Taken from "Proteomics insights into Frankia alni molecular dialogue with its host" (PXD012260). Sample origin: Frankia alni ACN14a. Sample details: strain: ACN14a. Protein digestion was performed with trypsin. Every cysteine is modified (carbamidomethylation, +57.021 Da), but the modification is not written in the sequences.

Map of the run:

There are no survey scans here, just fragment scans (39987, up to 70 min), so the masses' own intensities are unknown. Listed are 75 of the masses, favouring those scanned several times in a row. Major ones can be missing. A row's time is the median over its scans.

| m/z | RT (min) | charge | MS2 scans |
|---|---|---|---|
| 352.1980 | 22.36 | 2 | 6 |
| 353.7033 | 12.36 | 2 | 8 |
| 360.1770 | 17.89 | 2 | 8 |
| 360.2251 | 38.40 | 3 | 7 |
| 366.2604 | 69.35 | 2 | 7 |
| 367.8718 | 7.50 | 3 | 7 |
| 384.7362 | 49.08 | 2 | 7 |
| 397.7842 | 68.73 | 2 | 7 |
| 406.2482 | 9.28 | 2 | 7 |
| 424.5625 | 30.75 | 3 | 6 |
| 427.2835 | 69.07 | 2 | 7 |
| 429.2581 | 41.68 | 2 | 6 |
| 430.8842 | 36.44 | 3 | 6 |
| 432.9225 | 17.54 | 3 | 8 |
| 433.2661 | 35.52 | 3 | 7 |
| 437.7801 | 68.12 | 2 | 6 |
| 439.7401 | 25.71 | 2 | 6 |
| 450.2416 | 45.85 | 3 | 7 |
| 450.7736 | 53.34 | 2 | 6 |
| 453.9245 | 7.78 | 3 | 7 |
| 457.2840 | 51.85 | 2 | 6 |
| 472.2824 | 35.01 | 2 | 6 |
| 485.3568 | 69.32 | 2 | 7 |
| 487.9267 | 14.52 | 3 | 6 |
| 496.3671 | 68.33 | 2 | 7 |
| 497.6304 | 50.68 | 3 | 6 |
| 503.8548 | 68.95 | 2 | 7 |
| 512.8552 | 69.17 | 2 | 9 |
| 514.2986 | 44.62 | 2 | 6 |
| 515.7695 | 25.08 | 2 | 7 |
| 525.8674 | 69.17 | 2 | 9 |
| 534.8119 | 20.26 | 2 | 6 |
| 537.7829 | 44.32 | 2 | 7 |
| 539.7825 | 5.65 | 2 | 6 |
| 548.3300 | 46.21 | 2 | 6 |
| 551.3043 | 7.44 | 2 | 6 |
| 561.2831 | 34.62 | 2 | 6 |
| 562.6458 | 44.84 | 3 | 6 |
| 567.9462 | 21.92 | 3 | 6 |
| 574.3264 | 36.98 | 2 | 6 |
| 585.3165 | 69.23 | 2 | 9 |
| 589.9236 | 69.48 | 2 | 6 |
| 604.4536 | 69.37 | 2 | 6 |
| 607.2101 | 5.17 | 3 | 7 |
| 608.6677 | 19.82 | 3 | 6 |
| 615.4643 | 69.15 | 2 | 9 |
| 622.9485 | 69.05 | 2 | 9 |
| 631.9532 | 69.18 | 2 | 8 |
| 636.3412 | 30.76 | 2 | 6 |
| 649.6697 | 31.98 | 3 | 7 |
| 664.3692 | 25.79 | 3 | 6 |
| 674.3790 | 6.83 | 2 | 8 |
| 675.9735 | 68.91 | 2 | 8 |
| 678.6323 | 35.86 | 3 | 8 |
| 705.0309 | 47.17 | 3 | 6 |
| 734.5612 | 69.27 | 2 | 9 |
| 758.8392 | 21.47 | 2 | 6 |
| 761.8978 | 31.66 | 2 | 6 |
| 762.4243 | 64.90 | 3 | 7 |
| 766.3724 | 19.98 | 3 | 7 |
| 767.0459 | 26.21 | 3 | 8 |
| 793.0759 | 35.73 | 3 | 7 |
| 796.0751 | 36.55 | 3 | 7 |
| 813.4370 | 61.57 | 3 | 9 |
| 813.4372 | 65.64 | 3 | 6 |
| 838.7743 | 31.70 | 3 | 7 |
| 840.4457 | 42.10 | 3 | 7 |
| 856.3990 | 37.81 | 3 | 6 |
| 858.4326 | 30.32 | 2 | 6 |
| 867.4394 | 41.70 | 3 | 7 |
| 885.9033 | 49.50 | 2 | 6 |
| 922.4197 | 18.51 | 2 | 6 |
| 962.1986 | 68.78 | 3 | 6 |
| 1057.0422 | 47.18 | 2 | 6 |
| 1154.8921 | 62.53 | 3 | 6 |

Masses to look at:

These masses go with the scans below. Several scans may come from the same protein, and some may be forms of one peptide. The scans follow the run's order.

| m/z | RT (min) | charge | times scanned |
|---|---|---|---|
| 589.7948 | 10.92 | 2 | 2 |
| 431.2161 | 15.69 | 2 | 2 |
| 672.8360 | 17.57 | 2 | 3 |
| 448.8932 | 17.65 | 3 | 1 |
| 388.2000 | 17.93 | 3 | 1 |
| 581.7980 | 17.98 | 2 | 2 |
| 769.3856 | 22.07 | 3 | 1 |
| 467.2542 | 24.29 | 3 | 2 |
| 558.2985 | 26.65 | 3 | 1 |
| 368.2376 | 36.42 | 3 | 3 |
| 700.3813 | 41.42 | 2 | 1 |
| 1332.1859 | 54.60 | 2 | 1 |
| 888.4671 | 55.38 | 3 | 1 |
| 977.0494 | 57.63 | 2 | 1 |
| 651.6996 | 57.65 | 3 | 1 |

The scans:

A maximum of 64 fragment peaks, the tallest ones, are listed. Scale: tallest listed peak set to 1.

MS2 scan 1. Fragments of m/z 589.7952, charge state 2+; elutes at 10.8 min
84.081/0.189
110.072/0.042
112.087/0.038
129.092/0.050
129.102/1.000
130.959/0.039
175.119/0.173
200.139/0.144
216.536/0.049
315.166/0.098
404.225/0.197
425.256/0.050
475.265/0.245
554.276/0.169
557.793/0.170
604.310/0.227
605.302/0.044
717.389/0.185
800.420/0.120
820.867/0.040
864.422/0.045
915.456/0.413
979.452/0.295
Proposed sequence: AKDM(ox)LEAGATR
Posterior probability: 99%
From: Deoxyribose-phosphate aldolase (deoC, Q0RRG0)
Labelled peaks: Imm-K-NH3 at 84.081, Imm-R-NH3 at 112.087, y1 at 175.119, b2 at 200.139, b3 at 315.166, y4 at 404.225, y5 at 475.265, y10^2 at 554.276, parent-CH4SO^2 at 557.793, y6 at 604.310, y7 at 717.389, y8 at 864.422, y9-CH4SO at 915.456, y9 at 979.452

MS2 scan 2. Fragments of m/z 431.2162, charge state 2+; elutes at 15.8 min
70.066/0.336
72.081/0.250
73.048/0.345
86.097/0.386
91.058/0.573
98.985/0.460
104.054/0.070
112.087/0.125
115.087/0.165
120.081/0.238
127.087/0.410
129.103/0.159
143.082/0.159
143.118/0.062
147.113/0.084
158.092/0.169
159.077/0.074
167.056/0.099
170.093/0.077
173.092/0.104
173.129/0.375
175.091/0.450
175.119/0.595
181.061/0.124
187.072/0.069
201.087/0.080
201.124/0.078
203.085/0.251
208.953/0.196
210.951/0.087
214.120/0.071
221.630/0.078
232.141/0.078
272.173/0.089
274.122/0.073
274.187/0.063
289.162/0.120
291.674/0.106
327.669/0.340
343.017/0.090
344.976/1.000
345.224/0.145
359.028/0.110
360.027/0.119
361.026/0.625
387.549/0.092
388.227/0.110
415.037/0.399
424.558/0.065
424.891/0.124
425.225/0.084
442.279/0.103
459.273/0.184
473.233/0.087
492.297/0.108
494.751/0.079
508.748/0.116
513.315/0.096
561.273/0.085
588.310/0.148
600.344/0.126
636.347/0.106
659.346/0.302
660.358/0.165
Proposed sequence: AMAEAVGGR
Posterior probability: 99%
From: Deoxyribose-phosphate aldolase (deoC, Q0RRG0)
Labelled peaks: Imm-V at 72.081, Imm-M at 104.054, Imm-R-NH3 at 112.087, y1-NH3 at 158.092, a2 at 175.091, y1 at 175.119, b2 at 203.085, internal-VGG at 214.120, y2 at 232.141, b3 at 274.122, y3 at 289.162, y4 at 388.227, y6 at 588.310, y7 at 659.346

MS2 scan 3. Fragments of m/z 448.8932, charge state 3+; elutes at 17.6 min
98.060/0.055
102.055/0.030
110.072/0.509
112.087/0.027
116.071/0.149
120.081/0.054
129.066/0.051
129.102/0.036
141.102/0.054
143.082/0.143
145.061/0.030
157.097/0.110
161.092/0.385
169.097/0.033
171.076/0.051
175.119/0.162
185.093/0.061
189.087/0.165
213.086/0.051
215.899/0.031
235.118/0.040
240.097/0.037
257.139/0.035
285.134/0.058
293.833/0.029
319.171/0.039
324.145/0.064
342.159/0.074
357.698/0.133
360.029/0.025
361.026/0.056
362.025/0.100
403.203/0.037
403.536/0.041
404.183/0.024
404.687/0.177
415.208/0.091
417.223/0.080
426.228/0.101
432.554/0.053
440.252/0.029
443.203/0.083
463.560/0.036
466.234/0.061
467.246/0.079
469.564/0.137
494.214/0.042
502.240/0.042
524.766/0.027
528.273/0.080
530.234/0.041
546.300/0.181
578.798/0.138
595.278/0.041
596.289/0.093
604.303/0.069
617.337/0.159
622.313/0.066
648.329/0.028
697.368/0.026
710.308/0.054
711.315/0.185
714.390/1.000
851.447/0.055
Proposed sequence: TSTGFHPAGGASVR
Posterior probability: 99%
From: Deoxyribose-phosphate aldolase (deoC, Q0RRG0)
Labelled peaks: Imm-H at 110.072, Imm-R-NH3 at 112.087, Imm-F at 120.081, internal-AG at 129.066, internal-PA-CO at 141.102, a2 at 161.092, internal-PA at 169.097, b2-H2O at 171.076, y1 at 175.119, b2 at 189.087, internal-HP at 235.118, internal-FH-CO at 257.139, internal-FH at 285.134, y8^2 at 357.698, y13^3 at 415.208, y9-H2O^2 at 417.223, y9^2 at 426.228, internal-TGFH at 443.203, y11^2 at 528.273, y6 at 546.300, y12^2 at 578.798, y7 at 617.337, y13^2 at 622.313, y8-NH3 at 697.368, y8 at 714.390, y9 at 851.447

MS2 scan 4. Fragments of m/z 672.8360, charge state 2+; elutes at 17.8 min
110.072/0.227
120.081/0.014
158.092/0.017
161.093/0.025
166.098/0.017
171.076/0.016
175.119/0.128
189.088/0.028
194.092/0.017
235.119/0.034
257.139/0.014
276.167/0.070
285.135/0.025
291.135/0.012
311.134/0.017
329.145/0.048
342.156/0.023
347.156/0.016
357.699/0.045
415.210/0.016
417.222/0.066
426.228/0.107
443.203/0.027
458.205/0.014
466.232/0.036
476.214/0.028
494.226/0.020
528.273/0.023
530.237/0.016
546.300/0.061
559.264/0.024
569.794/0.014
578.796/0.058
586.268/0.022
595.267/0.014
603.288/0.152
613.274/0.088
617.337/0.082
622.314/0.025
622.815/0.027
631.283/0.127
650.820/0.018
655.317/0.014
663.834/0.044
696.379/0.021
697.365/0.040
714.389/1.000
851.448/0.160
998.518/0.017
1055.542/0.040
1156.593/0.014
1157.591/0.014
The same neutral mass as scan 3, at another charge and at about the same time. Shared peaks include scan 3's y7, y8, y8^2, y9, y9^2, y11^2, y12^2 and y13^2.
Proposed sequence: TSTGFHPAGGASVR
Posterior probability: 99%
From: Deoxyribose-phosphate aldolase (deoC, Q0RRG0)
Labelled peaks: Imm-H at 110.072, Imm-F at 120.081, y1-NH3 at 158.092, a2 at 161.093, b2-H2O at 171.076, y1 at 175.119, b2 at 189.088, internal-HP at 235.119, internal-FH-CO at 257.139, internal-FH at 285.135, b4-H2O at 329.145, internal-GFH at 342.156, b4 at 347.156, y8^2 at 357.699, y9-H2O^2 at 417.222, y9^2 at 426.228, internal-TGFH at 443.203, a5 at 466.232, b5-H2O at 476.214, b5 at 494.226, y11^2 at 528.273, y6 at 546.300, y12-H2O^2 at 569.794, y12^2 at 578.796, a6 at 603.288, b6-H2O at 613.274, y7 at 617.337, y13^2 at 622.314, y13^2 iso1 at 622.815, b6 at 631.283, parent-H2O^2 at 663.834, y8-H2O at 696.379, y8-NH3 at 697.365, y8 at 714.389, y9 at 851.448, y10 at 998.518, y11 at 1055.542, y12 at 1156.593, y12 iso1 at 1157.591

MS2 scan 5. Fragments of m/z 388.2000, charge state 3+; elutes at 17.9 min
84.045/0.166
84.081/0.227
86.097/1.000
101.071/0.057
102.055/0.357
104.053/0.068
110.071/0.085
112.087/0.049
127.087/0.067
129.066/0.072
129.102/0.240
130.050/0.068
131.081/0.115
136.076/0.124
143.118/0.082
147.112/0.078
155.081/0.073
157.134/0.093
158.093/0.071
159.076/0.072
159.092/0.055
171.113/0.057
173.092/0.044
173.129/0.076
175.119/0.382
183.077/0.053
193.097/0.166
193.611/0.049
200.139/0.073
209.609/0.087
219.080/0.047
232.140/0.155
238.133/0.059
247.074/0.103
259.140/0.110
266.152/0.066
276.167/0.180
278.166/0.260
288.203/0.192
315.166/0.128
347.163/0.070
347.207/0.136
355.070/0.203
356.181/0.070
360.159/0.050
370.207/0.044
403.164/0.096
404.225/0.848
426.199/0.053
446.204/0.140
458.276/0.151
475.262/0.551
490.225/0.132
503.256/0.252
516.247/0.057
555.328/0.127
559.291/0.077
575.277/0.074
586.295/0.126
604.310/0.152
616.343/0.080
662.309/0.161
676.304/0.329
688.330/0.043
Relative to scan 1, the neutral mass is about 16.00 Da lighter. Shared peaks include scan 1's b2, b3, y1, y4, y5 and y6.
Proposed sequence: AKDMLEAGATR
Posterior probability: 99%
From: Deoxyribose-phosphate aldolase (deoC, Q0RRG0)
Labelled peaks: Imm-E-H2O at 84.045, Imm-K-NH3 at 84.081, Imm-L/I at 86.097, internal-AG-CO at 101.071, Imm-E at 102.055, Imm-M at 104.053, Imm-R-NH3 at 112.087, internal-AG at 129.066, internal-AT-H2O at 155.081, y1-NH3 at 158.093, internal-AT at 173.092, y1 at 175.119, y4-H2O^2 at 193.611, b2 at 200.139, internal-DM-CO at 219.080, y5^2 at 238.133, internal-DM at 247.074, y2-NH3 at 259.140, y2 at 276.167, b3 at 315.166, y3 at 347.207, internal-DML at 360.159, y4 at 404.225, b4 at 446.204, y5 at 475.262, b5 at 559.291, y6-H2O at 586.295, y6 at 604.310, b6 at 688.330

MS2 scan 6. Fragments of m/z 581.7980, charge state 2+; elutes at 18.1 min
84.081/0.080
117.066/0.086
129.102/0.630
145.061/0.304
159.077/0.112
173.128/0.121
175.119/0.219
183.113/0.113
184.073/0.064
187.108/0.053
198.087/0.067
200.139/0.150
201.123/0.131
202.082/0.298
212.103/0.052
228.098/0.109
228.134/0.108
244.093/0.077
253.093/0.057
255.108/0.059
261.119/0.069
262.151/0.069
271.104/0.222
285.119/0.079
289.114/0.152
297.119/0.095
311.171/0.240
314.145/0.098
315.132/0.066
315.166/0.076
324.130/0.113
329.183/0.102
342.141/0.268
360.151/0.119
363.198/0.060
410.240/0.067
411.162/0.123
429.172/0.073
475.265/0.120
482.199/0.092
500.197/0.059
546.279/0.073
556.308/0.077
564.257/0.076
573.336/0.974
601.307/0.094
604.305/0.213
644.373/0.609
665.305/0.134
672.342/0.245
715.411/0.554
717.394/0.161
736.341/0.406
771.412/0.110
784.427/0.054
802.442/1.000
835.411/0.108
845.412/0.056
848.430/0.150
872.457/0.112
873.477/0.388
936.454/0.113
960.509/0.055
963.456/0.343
Same neutral mass as scan 5, in a different charge state and at about the same time. Recurring here: that scan's b2, b3, y1, y5 and y6.
Proposed sequence: AKDMLEAGATR
Posterior probability: 90%
From: Deoxyribose-phosphate aldolase (deoC, Q0RRG0)
Labelled peaks: Imm-K-NH3 at 84.081, y1 at 175.119, b2-NH3 at 183.113, b2 at 200.139, b3 at 315.166, y5 at 475.265, y10^2 at 546.279, y6 at 604.305, y7 at 717.394, y8 at 848.430, y9 at 963.456
Probable co-eluting peptide: SGGSASAAPLTSR [z=2] - b2 at 145.061, b3 at 202.082, y2 at 262.151, b4 at 289.114, b5 at 360.151, y3 at 363.198, y5 at 573.336, y6 at 644.373, y7 at 715.411, y8 at 802.442, y9 at 873.477, y10 at 960.509

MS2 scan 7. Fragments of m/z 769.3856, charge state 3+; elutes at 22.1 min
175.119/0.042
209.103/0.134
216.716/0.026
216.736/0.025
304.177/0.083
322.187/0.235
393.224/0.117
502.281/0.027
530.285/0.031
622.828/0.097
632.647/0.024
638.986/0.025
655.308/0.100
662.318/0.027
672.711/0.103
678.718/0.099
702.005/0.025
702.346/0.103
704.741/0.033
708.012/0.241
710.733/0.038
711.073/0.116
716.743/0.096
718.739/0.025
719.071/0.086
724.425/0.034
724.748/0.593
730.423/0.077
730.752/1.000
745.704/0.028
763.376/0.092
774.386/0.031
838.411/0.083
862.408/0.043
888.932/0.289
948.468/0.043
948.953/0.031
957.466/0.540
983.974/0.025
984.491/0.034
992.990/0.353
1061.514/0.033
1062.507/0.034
Proposed sequence: ALHAHTQTSDRIELACGGGVGR
Posterior probability: 90%
From: Swiss Army Knife protein DSP-PTPase phosphatase domain-containing protein (FRAAL1620, Q0RQA1)
Labelled peaks: y1 at 175.119, internal-HA at 209.103, b3-H2O at 304.177, b3 at 322.187, b4 at 393.224, b5 at 530.285, y12^2 at 622.828, y20^3 at 708.012, y21^3 at 745.704, parent-H2O^3 at 763.376, y15^2 at 774.386, y16^2 at 838.411, y17^2 at 888.932, y18-H2O^2 at 948.468, y18-NH3^2 at 948.953, y18^2 at 957.466, y19-H2O^2 at 983.974, y19^2 at 992.990, y20^2 at 1061.514, b10 at 1062.507

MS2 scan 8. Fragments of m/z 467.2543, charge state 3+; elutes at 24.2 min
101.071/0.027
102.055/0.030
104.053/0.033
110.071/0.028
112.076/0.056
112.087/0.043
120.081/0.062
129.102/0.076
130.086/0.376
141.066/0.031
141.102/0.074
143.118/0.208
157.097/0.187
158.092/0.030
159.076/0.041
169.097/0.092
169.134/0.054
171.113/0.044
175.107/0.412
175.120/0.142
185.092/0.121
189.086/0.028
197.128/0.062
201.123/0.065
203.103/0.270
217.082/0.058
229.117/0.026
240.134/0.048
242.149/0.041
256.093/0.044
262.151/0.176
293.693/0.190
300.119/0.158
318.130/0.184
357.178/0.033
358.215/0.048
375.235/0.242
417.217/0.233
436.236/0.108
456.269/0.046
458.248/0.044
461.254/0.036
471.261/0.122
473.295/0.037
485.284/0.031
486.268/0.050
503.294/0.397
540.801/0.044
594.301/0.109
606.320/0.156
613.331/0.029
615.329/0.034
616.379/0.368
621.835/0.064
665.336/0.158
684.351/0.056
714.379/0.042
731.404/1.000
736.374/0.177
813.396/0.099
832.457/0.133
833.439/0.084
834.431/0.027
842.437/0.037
Proposed sequence: TVTVTLDGVGGPAGR
Posterior probability: 45%
From: Oxidoreductase (FRAAL6309, Q0RC95), if the peptide is right
Labelled peaks: Imm-R-NH3 at 112.087, y1-NH3 at 158.092, y1 at 175.120, b2 at 201.123, parent-H2O^3 at 461.254, y12-H2O^2 at 540.801, y7 at 613.331

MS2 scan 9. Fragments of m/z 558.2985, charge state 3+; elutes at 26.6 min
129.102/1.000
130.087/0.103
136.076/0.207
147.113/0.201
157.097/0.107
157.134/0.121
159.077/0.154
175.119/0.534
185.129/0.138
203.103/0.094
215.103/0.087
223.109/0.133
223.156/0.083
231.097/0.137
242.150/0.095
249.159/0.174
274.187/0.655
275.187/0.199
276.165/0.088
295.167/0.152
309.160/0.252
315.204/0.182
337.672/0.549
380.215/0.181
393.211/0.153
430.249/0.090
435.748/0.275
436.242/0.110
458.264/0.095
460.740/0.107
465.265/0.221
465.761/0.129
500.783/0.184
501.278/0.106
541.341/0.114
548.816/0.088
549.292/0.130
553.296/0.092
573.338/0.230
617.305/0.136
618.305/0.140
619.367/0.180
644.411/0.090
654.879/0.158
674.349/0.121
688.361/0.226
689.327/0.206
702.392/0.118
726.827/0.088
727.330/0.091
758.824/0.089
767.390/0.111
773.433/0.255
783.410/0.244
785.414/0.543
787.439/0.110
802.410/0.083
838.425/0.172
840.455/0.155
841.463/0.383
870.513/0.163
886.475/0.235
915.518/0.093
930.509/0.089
Proposed sequence: HLQTHGITPDAVEVR
Posterior probability: 99%
From: Uncharacterized protein (FRAAL2845, Q0RLW4)
Labelled peaks: y1 at 175.119, a2 at 223.156, y2 at 274.187, b5^2 at 309.160, b6^2 at 337.672, y7^2 at 393.211, y5 at 573.338, y6 at 688.361, y7 at 785.414

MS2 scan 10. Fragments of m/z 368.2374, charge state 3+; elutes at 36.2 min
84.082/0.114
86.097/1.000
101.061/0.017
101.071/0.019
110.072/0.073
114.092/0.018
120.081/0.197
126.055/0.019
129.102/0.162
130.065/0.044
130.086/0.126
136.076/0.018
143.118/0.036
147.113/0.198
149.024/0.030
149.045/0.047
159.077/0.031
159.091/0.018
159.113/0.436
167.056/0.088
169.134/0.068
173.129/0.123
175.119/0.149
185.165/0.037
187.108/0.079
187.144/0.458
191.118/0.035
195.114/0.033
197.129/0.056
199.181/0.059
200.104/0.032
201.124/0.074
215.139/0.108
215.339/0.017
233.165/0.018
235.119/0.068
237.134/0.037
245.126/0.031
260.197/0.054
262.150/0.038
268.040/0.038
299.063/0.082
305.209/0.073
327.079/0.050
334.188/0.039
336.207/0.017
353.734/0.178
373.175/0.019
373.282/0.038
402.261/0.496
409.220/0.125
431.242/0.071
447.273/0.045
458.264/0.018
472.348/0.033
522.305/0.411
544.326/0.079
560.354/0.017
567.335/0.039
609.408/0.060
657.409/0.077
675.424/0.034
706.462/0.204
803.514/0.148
Proposed sequence: LSVPPHVILK
Posterior probability: 99%
From: Deoxyribose-phosphate aldolase (deoC, Q0RRG0)
Labelled peaks: Imm-K-NH3 at 84.082, Imm-L/I at 86.097, Imm-H at 110.072, y1-H2O at 129.102, y1-NH3 at 130.086, y1 at 147.113, internal-SV-CO at 159.113, internal-VP-CO at 169.134, a2 at 173.129, internal-SV at 187.108, y3^2 at 187.144, internal-PP at 195.114, internal-VP at 197.129, b2 at 201.124, internal-PH at 235.119, internal-HV at 237.134, y2 at 260.197, y5^2 at 305.209, internal-PHV at 334.188, y6^2 at 353.734, y3 at 373.282, y7^2 at 402.261, internal-VPPH at 431.242, internal-PHVI at 447.273, y4 at 472.348, internal-PPHVI at 544.326, internal-PHVIL at 560.354, y5 at 609.408, internal-PPHVIL at 657.409, y6 at 706.462, y7 at 803.514

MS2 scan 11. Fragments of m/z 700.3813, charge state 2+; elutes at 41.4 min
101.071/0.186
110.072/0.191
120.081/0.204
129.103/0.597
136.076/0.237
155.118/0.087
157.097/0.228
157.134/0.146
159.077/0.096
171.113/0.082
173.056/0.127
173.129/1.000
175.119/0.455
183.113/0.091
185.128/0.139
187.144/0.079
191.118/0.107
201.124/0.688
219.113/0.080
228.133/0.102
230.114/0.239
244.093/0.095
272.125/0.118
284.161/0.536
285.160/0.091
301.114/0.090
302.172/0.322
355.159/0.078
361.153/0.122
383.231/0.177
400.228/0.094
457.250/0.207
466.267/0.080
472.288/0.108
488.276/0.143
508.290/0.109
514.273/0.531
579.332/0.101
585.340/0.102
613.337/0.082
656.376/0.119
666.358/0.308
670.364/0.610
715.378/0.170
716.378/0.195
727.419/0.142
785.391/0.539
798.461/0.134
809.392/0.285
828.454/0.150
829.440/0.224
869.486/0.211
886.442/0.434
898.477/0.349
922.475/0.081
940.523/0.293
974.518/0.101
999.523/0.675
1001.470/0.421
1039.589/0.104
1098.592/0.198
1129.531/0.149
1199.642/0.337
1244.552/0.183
Proposed sequence: TVTVTLDGVGGPAGR
Posterior probability: 99%
From: Oxidoreductase (FRAAL6309, Q0RC95)
Labelled peaks: internal-GV-CO at 129.103, internal-GV at 157.097, internal-DG at 173.056, a2 at 173.129, y1 at 175.119, b2-H2O at 183.113, b2 at 201.124, internal-DGV at 272.125, b3-H2O at 284.161, b3 at 302.172, b4-H2O at 383.231, y4 at 400.228, y5 at 457.250, y6 at 514.273, y7 at 613.337, y8 at 670.364, y9 at 785.391, y10 at 898.477, y11 at 999.523, y12 at 1098.592, y13 at 1199.642

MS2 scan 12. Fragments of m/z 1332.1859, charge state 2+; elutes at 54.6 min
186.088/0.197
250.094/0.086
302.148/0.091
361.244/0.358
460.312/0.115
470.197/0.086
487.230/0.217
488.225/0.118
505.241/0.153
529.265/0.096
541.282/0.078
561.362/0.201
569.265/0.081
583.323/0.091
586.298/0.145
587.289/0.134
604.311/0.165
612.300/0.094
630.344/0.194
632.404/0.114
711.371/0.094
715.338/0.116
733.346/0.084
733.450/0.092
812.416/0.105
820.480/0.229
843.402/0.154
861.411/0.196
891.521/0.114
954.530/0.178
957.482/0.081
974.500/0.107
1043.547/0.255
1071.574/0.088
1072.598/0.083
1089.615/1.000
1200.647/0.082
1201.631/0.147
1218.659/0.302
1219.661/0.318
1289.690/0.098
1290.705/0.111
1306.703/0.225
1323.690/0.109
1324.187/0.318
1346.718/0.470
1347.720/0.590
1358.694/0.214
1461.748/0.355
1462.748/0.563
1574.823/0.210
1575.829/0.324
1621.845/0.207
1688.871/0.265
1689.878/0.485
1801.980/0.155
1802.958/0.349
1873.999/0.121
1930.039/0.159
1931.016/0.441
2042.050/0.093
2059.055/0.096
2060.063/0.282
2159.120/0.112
Proposed sequence: GQFTAVEGALNLDGAEPTASTATVTIK selected as M+1
Posterior probability: 90%
From: Lipid/polyisoprenoid-binding YceI-like domain-containing protein (FRAAL1996, Q0RP88)
Labelled peaks: b2 at 186.088, y3 at 361.244, y4 at 460.312, b5-H2O at 487.230, b5 at 505.241, internal-PTASTA at 529.265, y5 at 561.362, b6-H2O at 586.298, b6-NH3 at 587.289, b6 at 604.311, y6 at 632.404, b7-H2O at 715.338, b7 at 733.346, y7 at 733.450, y8 at 820.480, b9-H2O at 843.402, b9 at 861.411, y9 at 891.521, b10-NH3 at 957.482, b10 at 974.500, y11-NH3 at 1072.598, y11 at 1089.615, y12-H2O at 1200.647, b12 at 1201.631, y12 at 1218.659, y12 iso1 at 1219.661, y13 at 1289.690, y14 at 1346.718, y14 iso1 at 1347.720, y15 at 1461.748, y15 iso1 at 1462.748, y16 at 1574.823, y16 iso1 at 1575.829, y17 at 1688.871, y17 iso1 at 1689.878, y18 at 1801.980, y20 at 1930.039, y21-NH3 at 2042.050, y21 at 2059.055, y21 iso1 at 2060.063

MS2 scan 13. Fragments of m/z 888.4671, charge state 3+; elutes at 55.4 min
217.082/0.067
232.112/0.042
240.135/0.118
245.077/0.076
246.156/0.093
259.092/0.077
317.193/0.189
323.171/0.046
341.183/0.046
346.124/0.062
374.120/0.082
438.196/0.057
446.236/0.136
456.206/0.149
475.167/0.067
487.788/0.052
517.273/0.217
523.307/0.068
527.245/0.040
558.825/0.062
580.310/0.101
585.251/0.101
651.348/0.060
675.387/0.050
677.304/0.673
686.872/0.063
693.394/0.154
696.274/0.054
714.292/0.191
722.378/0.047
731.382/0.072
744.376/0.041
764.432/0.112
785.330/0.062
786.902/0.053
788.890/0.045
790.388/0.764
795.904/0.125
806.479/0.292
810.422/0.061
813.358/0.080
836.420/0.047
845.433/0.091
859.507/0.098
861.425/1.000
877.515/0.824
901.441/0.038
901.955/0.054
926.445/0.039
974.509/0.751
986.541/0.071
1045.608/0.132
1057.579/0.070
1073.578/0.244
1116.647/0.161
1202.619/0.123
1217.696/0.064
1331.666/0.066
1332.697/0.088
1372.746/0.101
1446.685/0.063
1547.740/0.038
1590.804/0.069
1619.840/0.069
Proposed sequence: LIDHTLLAPAATDEEVLALCAEAAR
Posterior probability: 90%
From: Deoxyribose-phosphate aldolase (deoC, Q0RRG0)
Labelled peaks: internal-TD at 217.082, b4^2 at 240.135, internal-DE at 245.077, y2 at 246.156, internal-EE at 259.092, y3 at 317.193, internal-PAAT at 341.183, internal-TDE at 346.124, internal-DEE at 374.120, y4 at 446.236, internal-PAATD at 456.206, internal-TDEE at 475.167, b9^2 at 487.788, y5 at 517.273, b10^2 at 523.307, b11^2 at 558.825, b5 at 580.310, internal-PAATDE at 585.251, b6-H2O at 675.387, y6 at 677.304, b6 at 693.394, b14-H2O^2 at 722.378, b14^2 at 731.382, b15-H2O^2 at 786.902, y7 at 790.388, b15^2 at 795.904, b7 at 806.479, b16^2 at 845.433, b8-H2O at 859.507, y8 at 861.425, b8 at 877.515, y9 at 974.509, b10 at 1045.608, y10 at 1073.578, b11 at 1116.647, y11 at 1202.619, b12 at 1217.696, y12 at 1331.666, y13 at 1446.685, y14 at 1547.740, b15 at 1590.804

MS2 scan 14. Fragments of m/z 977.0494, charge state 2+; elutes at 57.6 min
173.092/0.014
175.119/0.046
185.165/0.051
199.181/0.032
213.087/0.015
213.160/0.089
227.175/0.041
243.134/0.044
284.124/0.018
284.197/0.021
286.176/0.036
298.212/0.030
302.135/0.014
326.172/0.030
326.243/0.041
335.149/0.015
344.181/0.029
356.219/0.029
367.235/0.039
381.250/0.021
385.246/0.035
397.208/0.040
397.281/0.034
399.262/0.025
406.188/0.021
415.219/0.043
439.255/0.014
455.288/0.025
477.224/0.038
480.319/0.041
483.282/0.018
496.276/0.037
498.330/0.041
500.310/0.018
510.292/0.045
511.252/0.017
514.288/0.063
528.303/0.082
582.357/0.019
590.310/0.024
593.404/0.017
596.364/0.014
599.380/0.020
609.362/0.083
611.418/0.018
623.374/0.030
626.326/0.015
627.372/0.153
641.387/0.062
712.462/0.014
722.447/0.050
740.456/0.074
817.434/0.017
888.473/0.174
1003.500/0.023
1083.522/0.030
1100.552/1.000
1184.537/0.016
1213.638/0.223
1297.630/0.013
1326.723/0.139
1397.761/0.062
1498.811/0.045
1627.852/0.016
Proposed sequence: VILETALLPDANIIAACR
Posterior probability: 99%
From: Deoxyribose-phosphate aldolase (deoC, Q0RRG0)
Labelled peaks: internal-TA at 173.092, y1 at 175.119, a2 at 185.165, internal-IL-CO at 199.181, internal-PD at 213.087, b2 at 213.160, internal-IL at 227.175, internal-LE at 243.134, internal-PDA at 284.124, internal-TAL at 286.176, internal-ALL at 298.212, internal-ETA at 302.135, internal-LPD at 326.172, b3 at 326.243, y2 at 335.149, internal-LET at 344.181, internal-ILE at 356.219, internal-LPDA at 397.208, internal-TALL at 399.262, y3 at 406.188, internal-LETA at 415.219, internal-LLPD at 439.255, b4 at 455.288, y4 at 477.224, internal-PDANI at 511.252, y5 at 590.310, a6 at 599.380, b6-H2O at 609.362, b6 at 627.372, a7 at 712.462, b7-H2O at 722.447, b7 at 740.456, y7 at 817.434, y8 at 888.473, y9 at 1003.500, y10-NH3 at 1083.522, y10 at 1100.552, y11 at 1213.638, y12 at 1326.723, y13 at 1397.761, y14 at 1498.811, y15 at 1627.852

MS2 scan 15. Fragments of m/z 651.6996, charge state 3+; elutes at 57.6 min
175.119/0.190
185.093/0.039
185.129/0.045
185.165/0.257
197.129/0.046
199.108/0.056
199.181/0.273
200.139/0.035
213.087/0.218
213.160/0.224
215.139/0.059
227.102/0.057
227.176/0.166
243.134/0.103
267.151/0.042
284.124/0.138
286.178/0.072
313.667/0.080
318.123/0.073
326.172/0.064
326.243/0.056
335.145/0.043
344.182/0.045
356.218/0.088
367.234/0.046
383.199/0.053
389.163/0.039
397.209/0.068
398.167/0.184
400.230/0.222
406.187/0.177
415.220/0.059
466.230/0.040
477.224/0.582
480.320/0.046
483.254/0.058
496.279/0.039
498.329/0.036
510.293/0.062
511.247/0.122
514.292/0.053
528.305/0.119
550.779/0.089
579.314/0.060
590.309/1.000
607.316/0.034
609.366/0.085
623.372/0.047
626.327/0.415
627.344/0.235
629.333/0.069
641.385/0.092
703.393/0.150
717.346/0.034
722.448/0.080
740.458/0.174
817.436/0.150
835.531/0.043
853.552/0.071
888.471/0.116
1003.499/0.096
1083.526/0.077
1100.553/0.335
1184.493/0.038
The same neutral mass as scan 14, in a different charge state and at about the same time. The peaks in common include scan 14's y1, y3, y4, y5, y7, y8, y9 and y10.
Proposed sequence: VILETALLPDANIIAACR
Posterior probability: 99%
From: Deoxyribose-phosphate aldolase (deoC, Q0RRG0)
Labelled peaks: y1 at 175.119, internal-PD-CO at 185.093, internal-AL at 185.129, a2 at 185.165, internal-IL-CO at 199.181, internal-PD at 213.087, b2 at 213.160, internal-LE-CO at 215.139, internal-IL at 227.176, internal-LE at 243.134, internal-PDA at 284.124, internal-TAL at 286.178, y2-NH3 at 318.123, internal-LPD at 326.172, b3 at 326.243, internal-LET at 344.182, internal-ILE at 356.218, y3-NH3 at 389.163, internal-LPDA at 397.209, internal-PDAN at 398.167, y3 at 406.187, internal-LETA at 415.220, y4 at 477.224, y10^2 at 550.779, y5 at 590.309, y11^2 at 607.316, b6-H2O at 609.366, y6 at 703.393, b7-H2O at 722.448, b7 at 740.458, y7 at 817.436, b8-H2O at 835.531, y8 at 888.471, y9 at 1003.499, y10-NH3 at 1083.526, y10 at 1100.553

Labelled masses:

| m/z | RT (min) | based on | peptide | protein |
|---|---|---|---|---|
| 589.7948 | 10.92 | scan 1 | AKDM(ox)LEAGATR | deoC |
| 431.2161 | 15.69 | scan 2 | AMAEAVGGR | deoC |
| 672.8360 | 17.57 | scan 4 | TSTGFHPAGGASVR | deoC |
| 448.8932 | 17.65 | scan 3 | TSTGFHPAGGASVR | deoC |
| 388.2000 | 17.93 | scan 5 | AKDMLEAGATR | deoC |
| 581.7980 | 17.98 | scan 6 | AKDMLEAGATR | deoC |
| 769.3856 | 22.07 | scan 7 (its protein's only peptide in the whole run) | ALHAHTQTSDRIELACGGGVGR | Swiss Army Knife protein DSP-PTPase phosphatase domain-containing protein (Q0RQA1) (rests on one peptide) |
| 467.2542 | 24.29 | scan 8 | TVTVTLDGVGGPAGR (only a guess) | Oxidoreductase (Q0RC95), if the peptide is right |
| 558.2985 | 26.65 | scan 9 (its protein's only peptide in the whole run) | HLQTHGITPDAVEVR | Uncharacterized protein (Q0RLW4) (rests on one peptide) |
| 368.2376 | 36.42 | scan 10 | LSVPPHVILK | deoC |
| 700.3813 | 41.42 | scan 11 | TVTVTLDGVGGPAGR | Oxidoreductase (Q0RC95) |
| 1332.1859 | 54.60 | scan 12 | GQFTAVEGALNLDGAEPTASTATVTIK selected as M+1 | Lipid/polyisoprenoid-binding YceI-like domain-containing protein (Q0RP88) |
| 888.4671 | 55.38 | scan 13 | LIDHTLLAPAATDEEVLALCAEAAR | deoC |
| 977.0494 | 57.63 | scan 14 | VILETALLPDANIIAACR | deoC |
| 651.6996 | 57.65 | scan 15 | VILETALLPDANIIAACR | deoC |

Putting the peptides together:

- Scans 1, 2, 3, 4, 5, 6, 10, 13, 14 and 15: 6 peptides of Deoxyribose-phosphate aldolase (deoC, Q0RRG0). These scans cover residues 9-33, 123-150, 162-175, 179-187 and 202-212 of its 227 residues.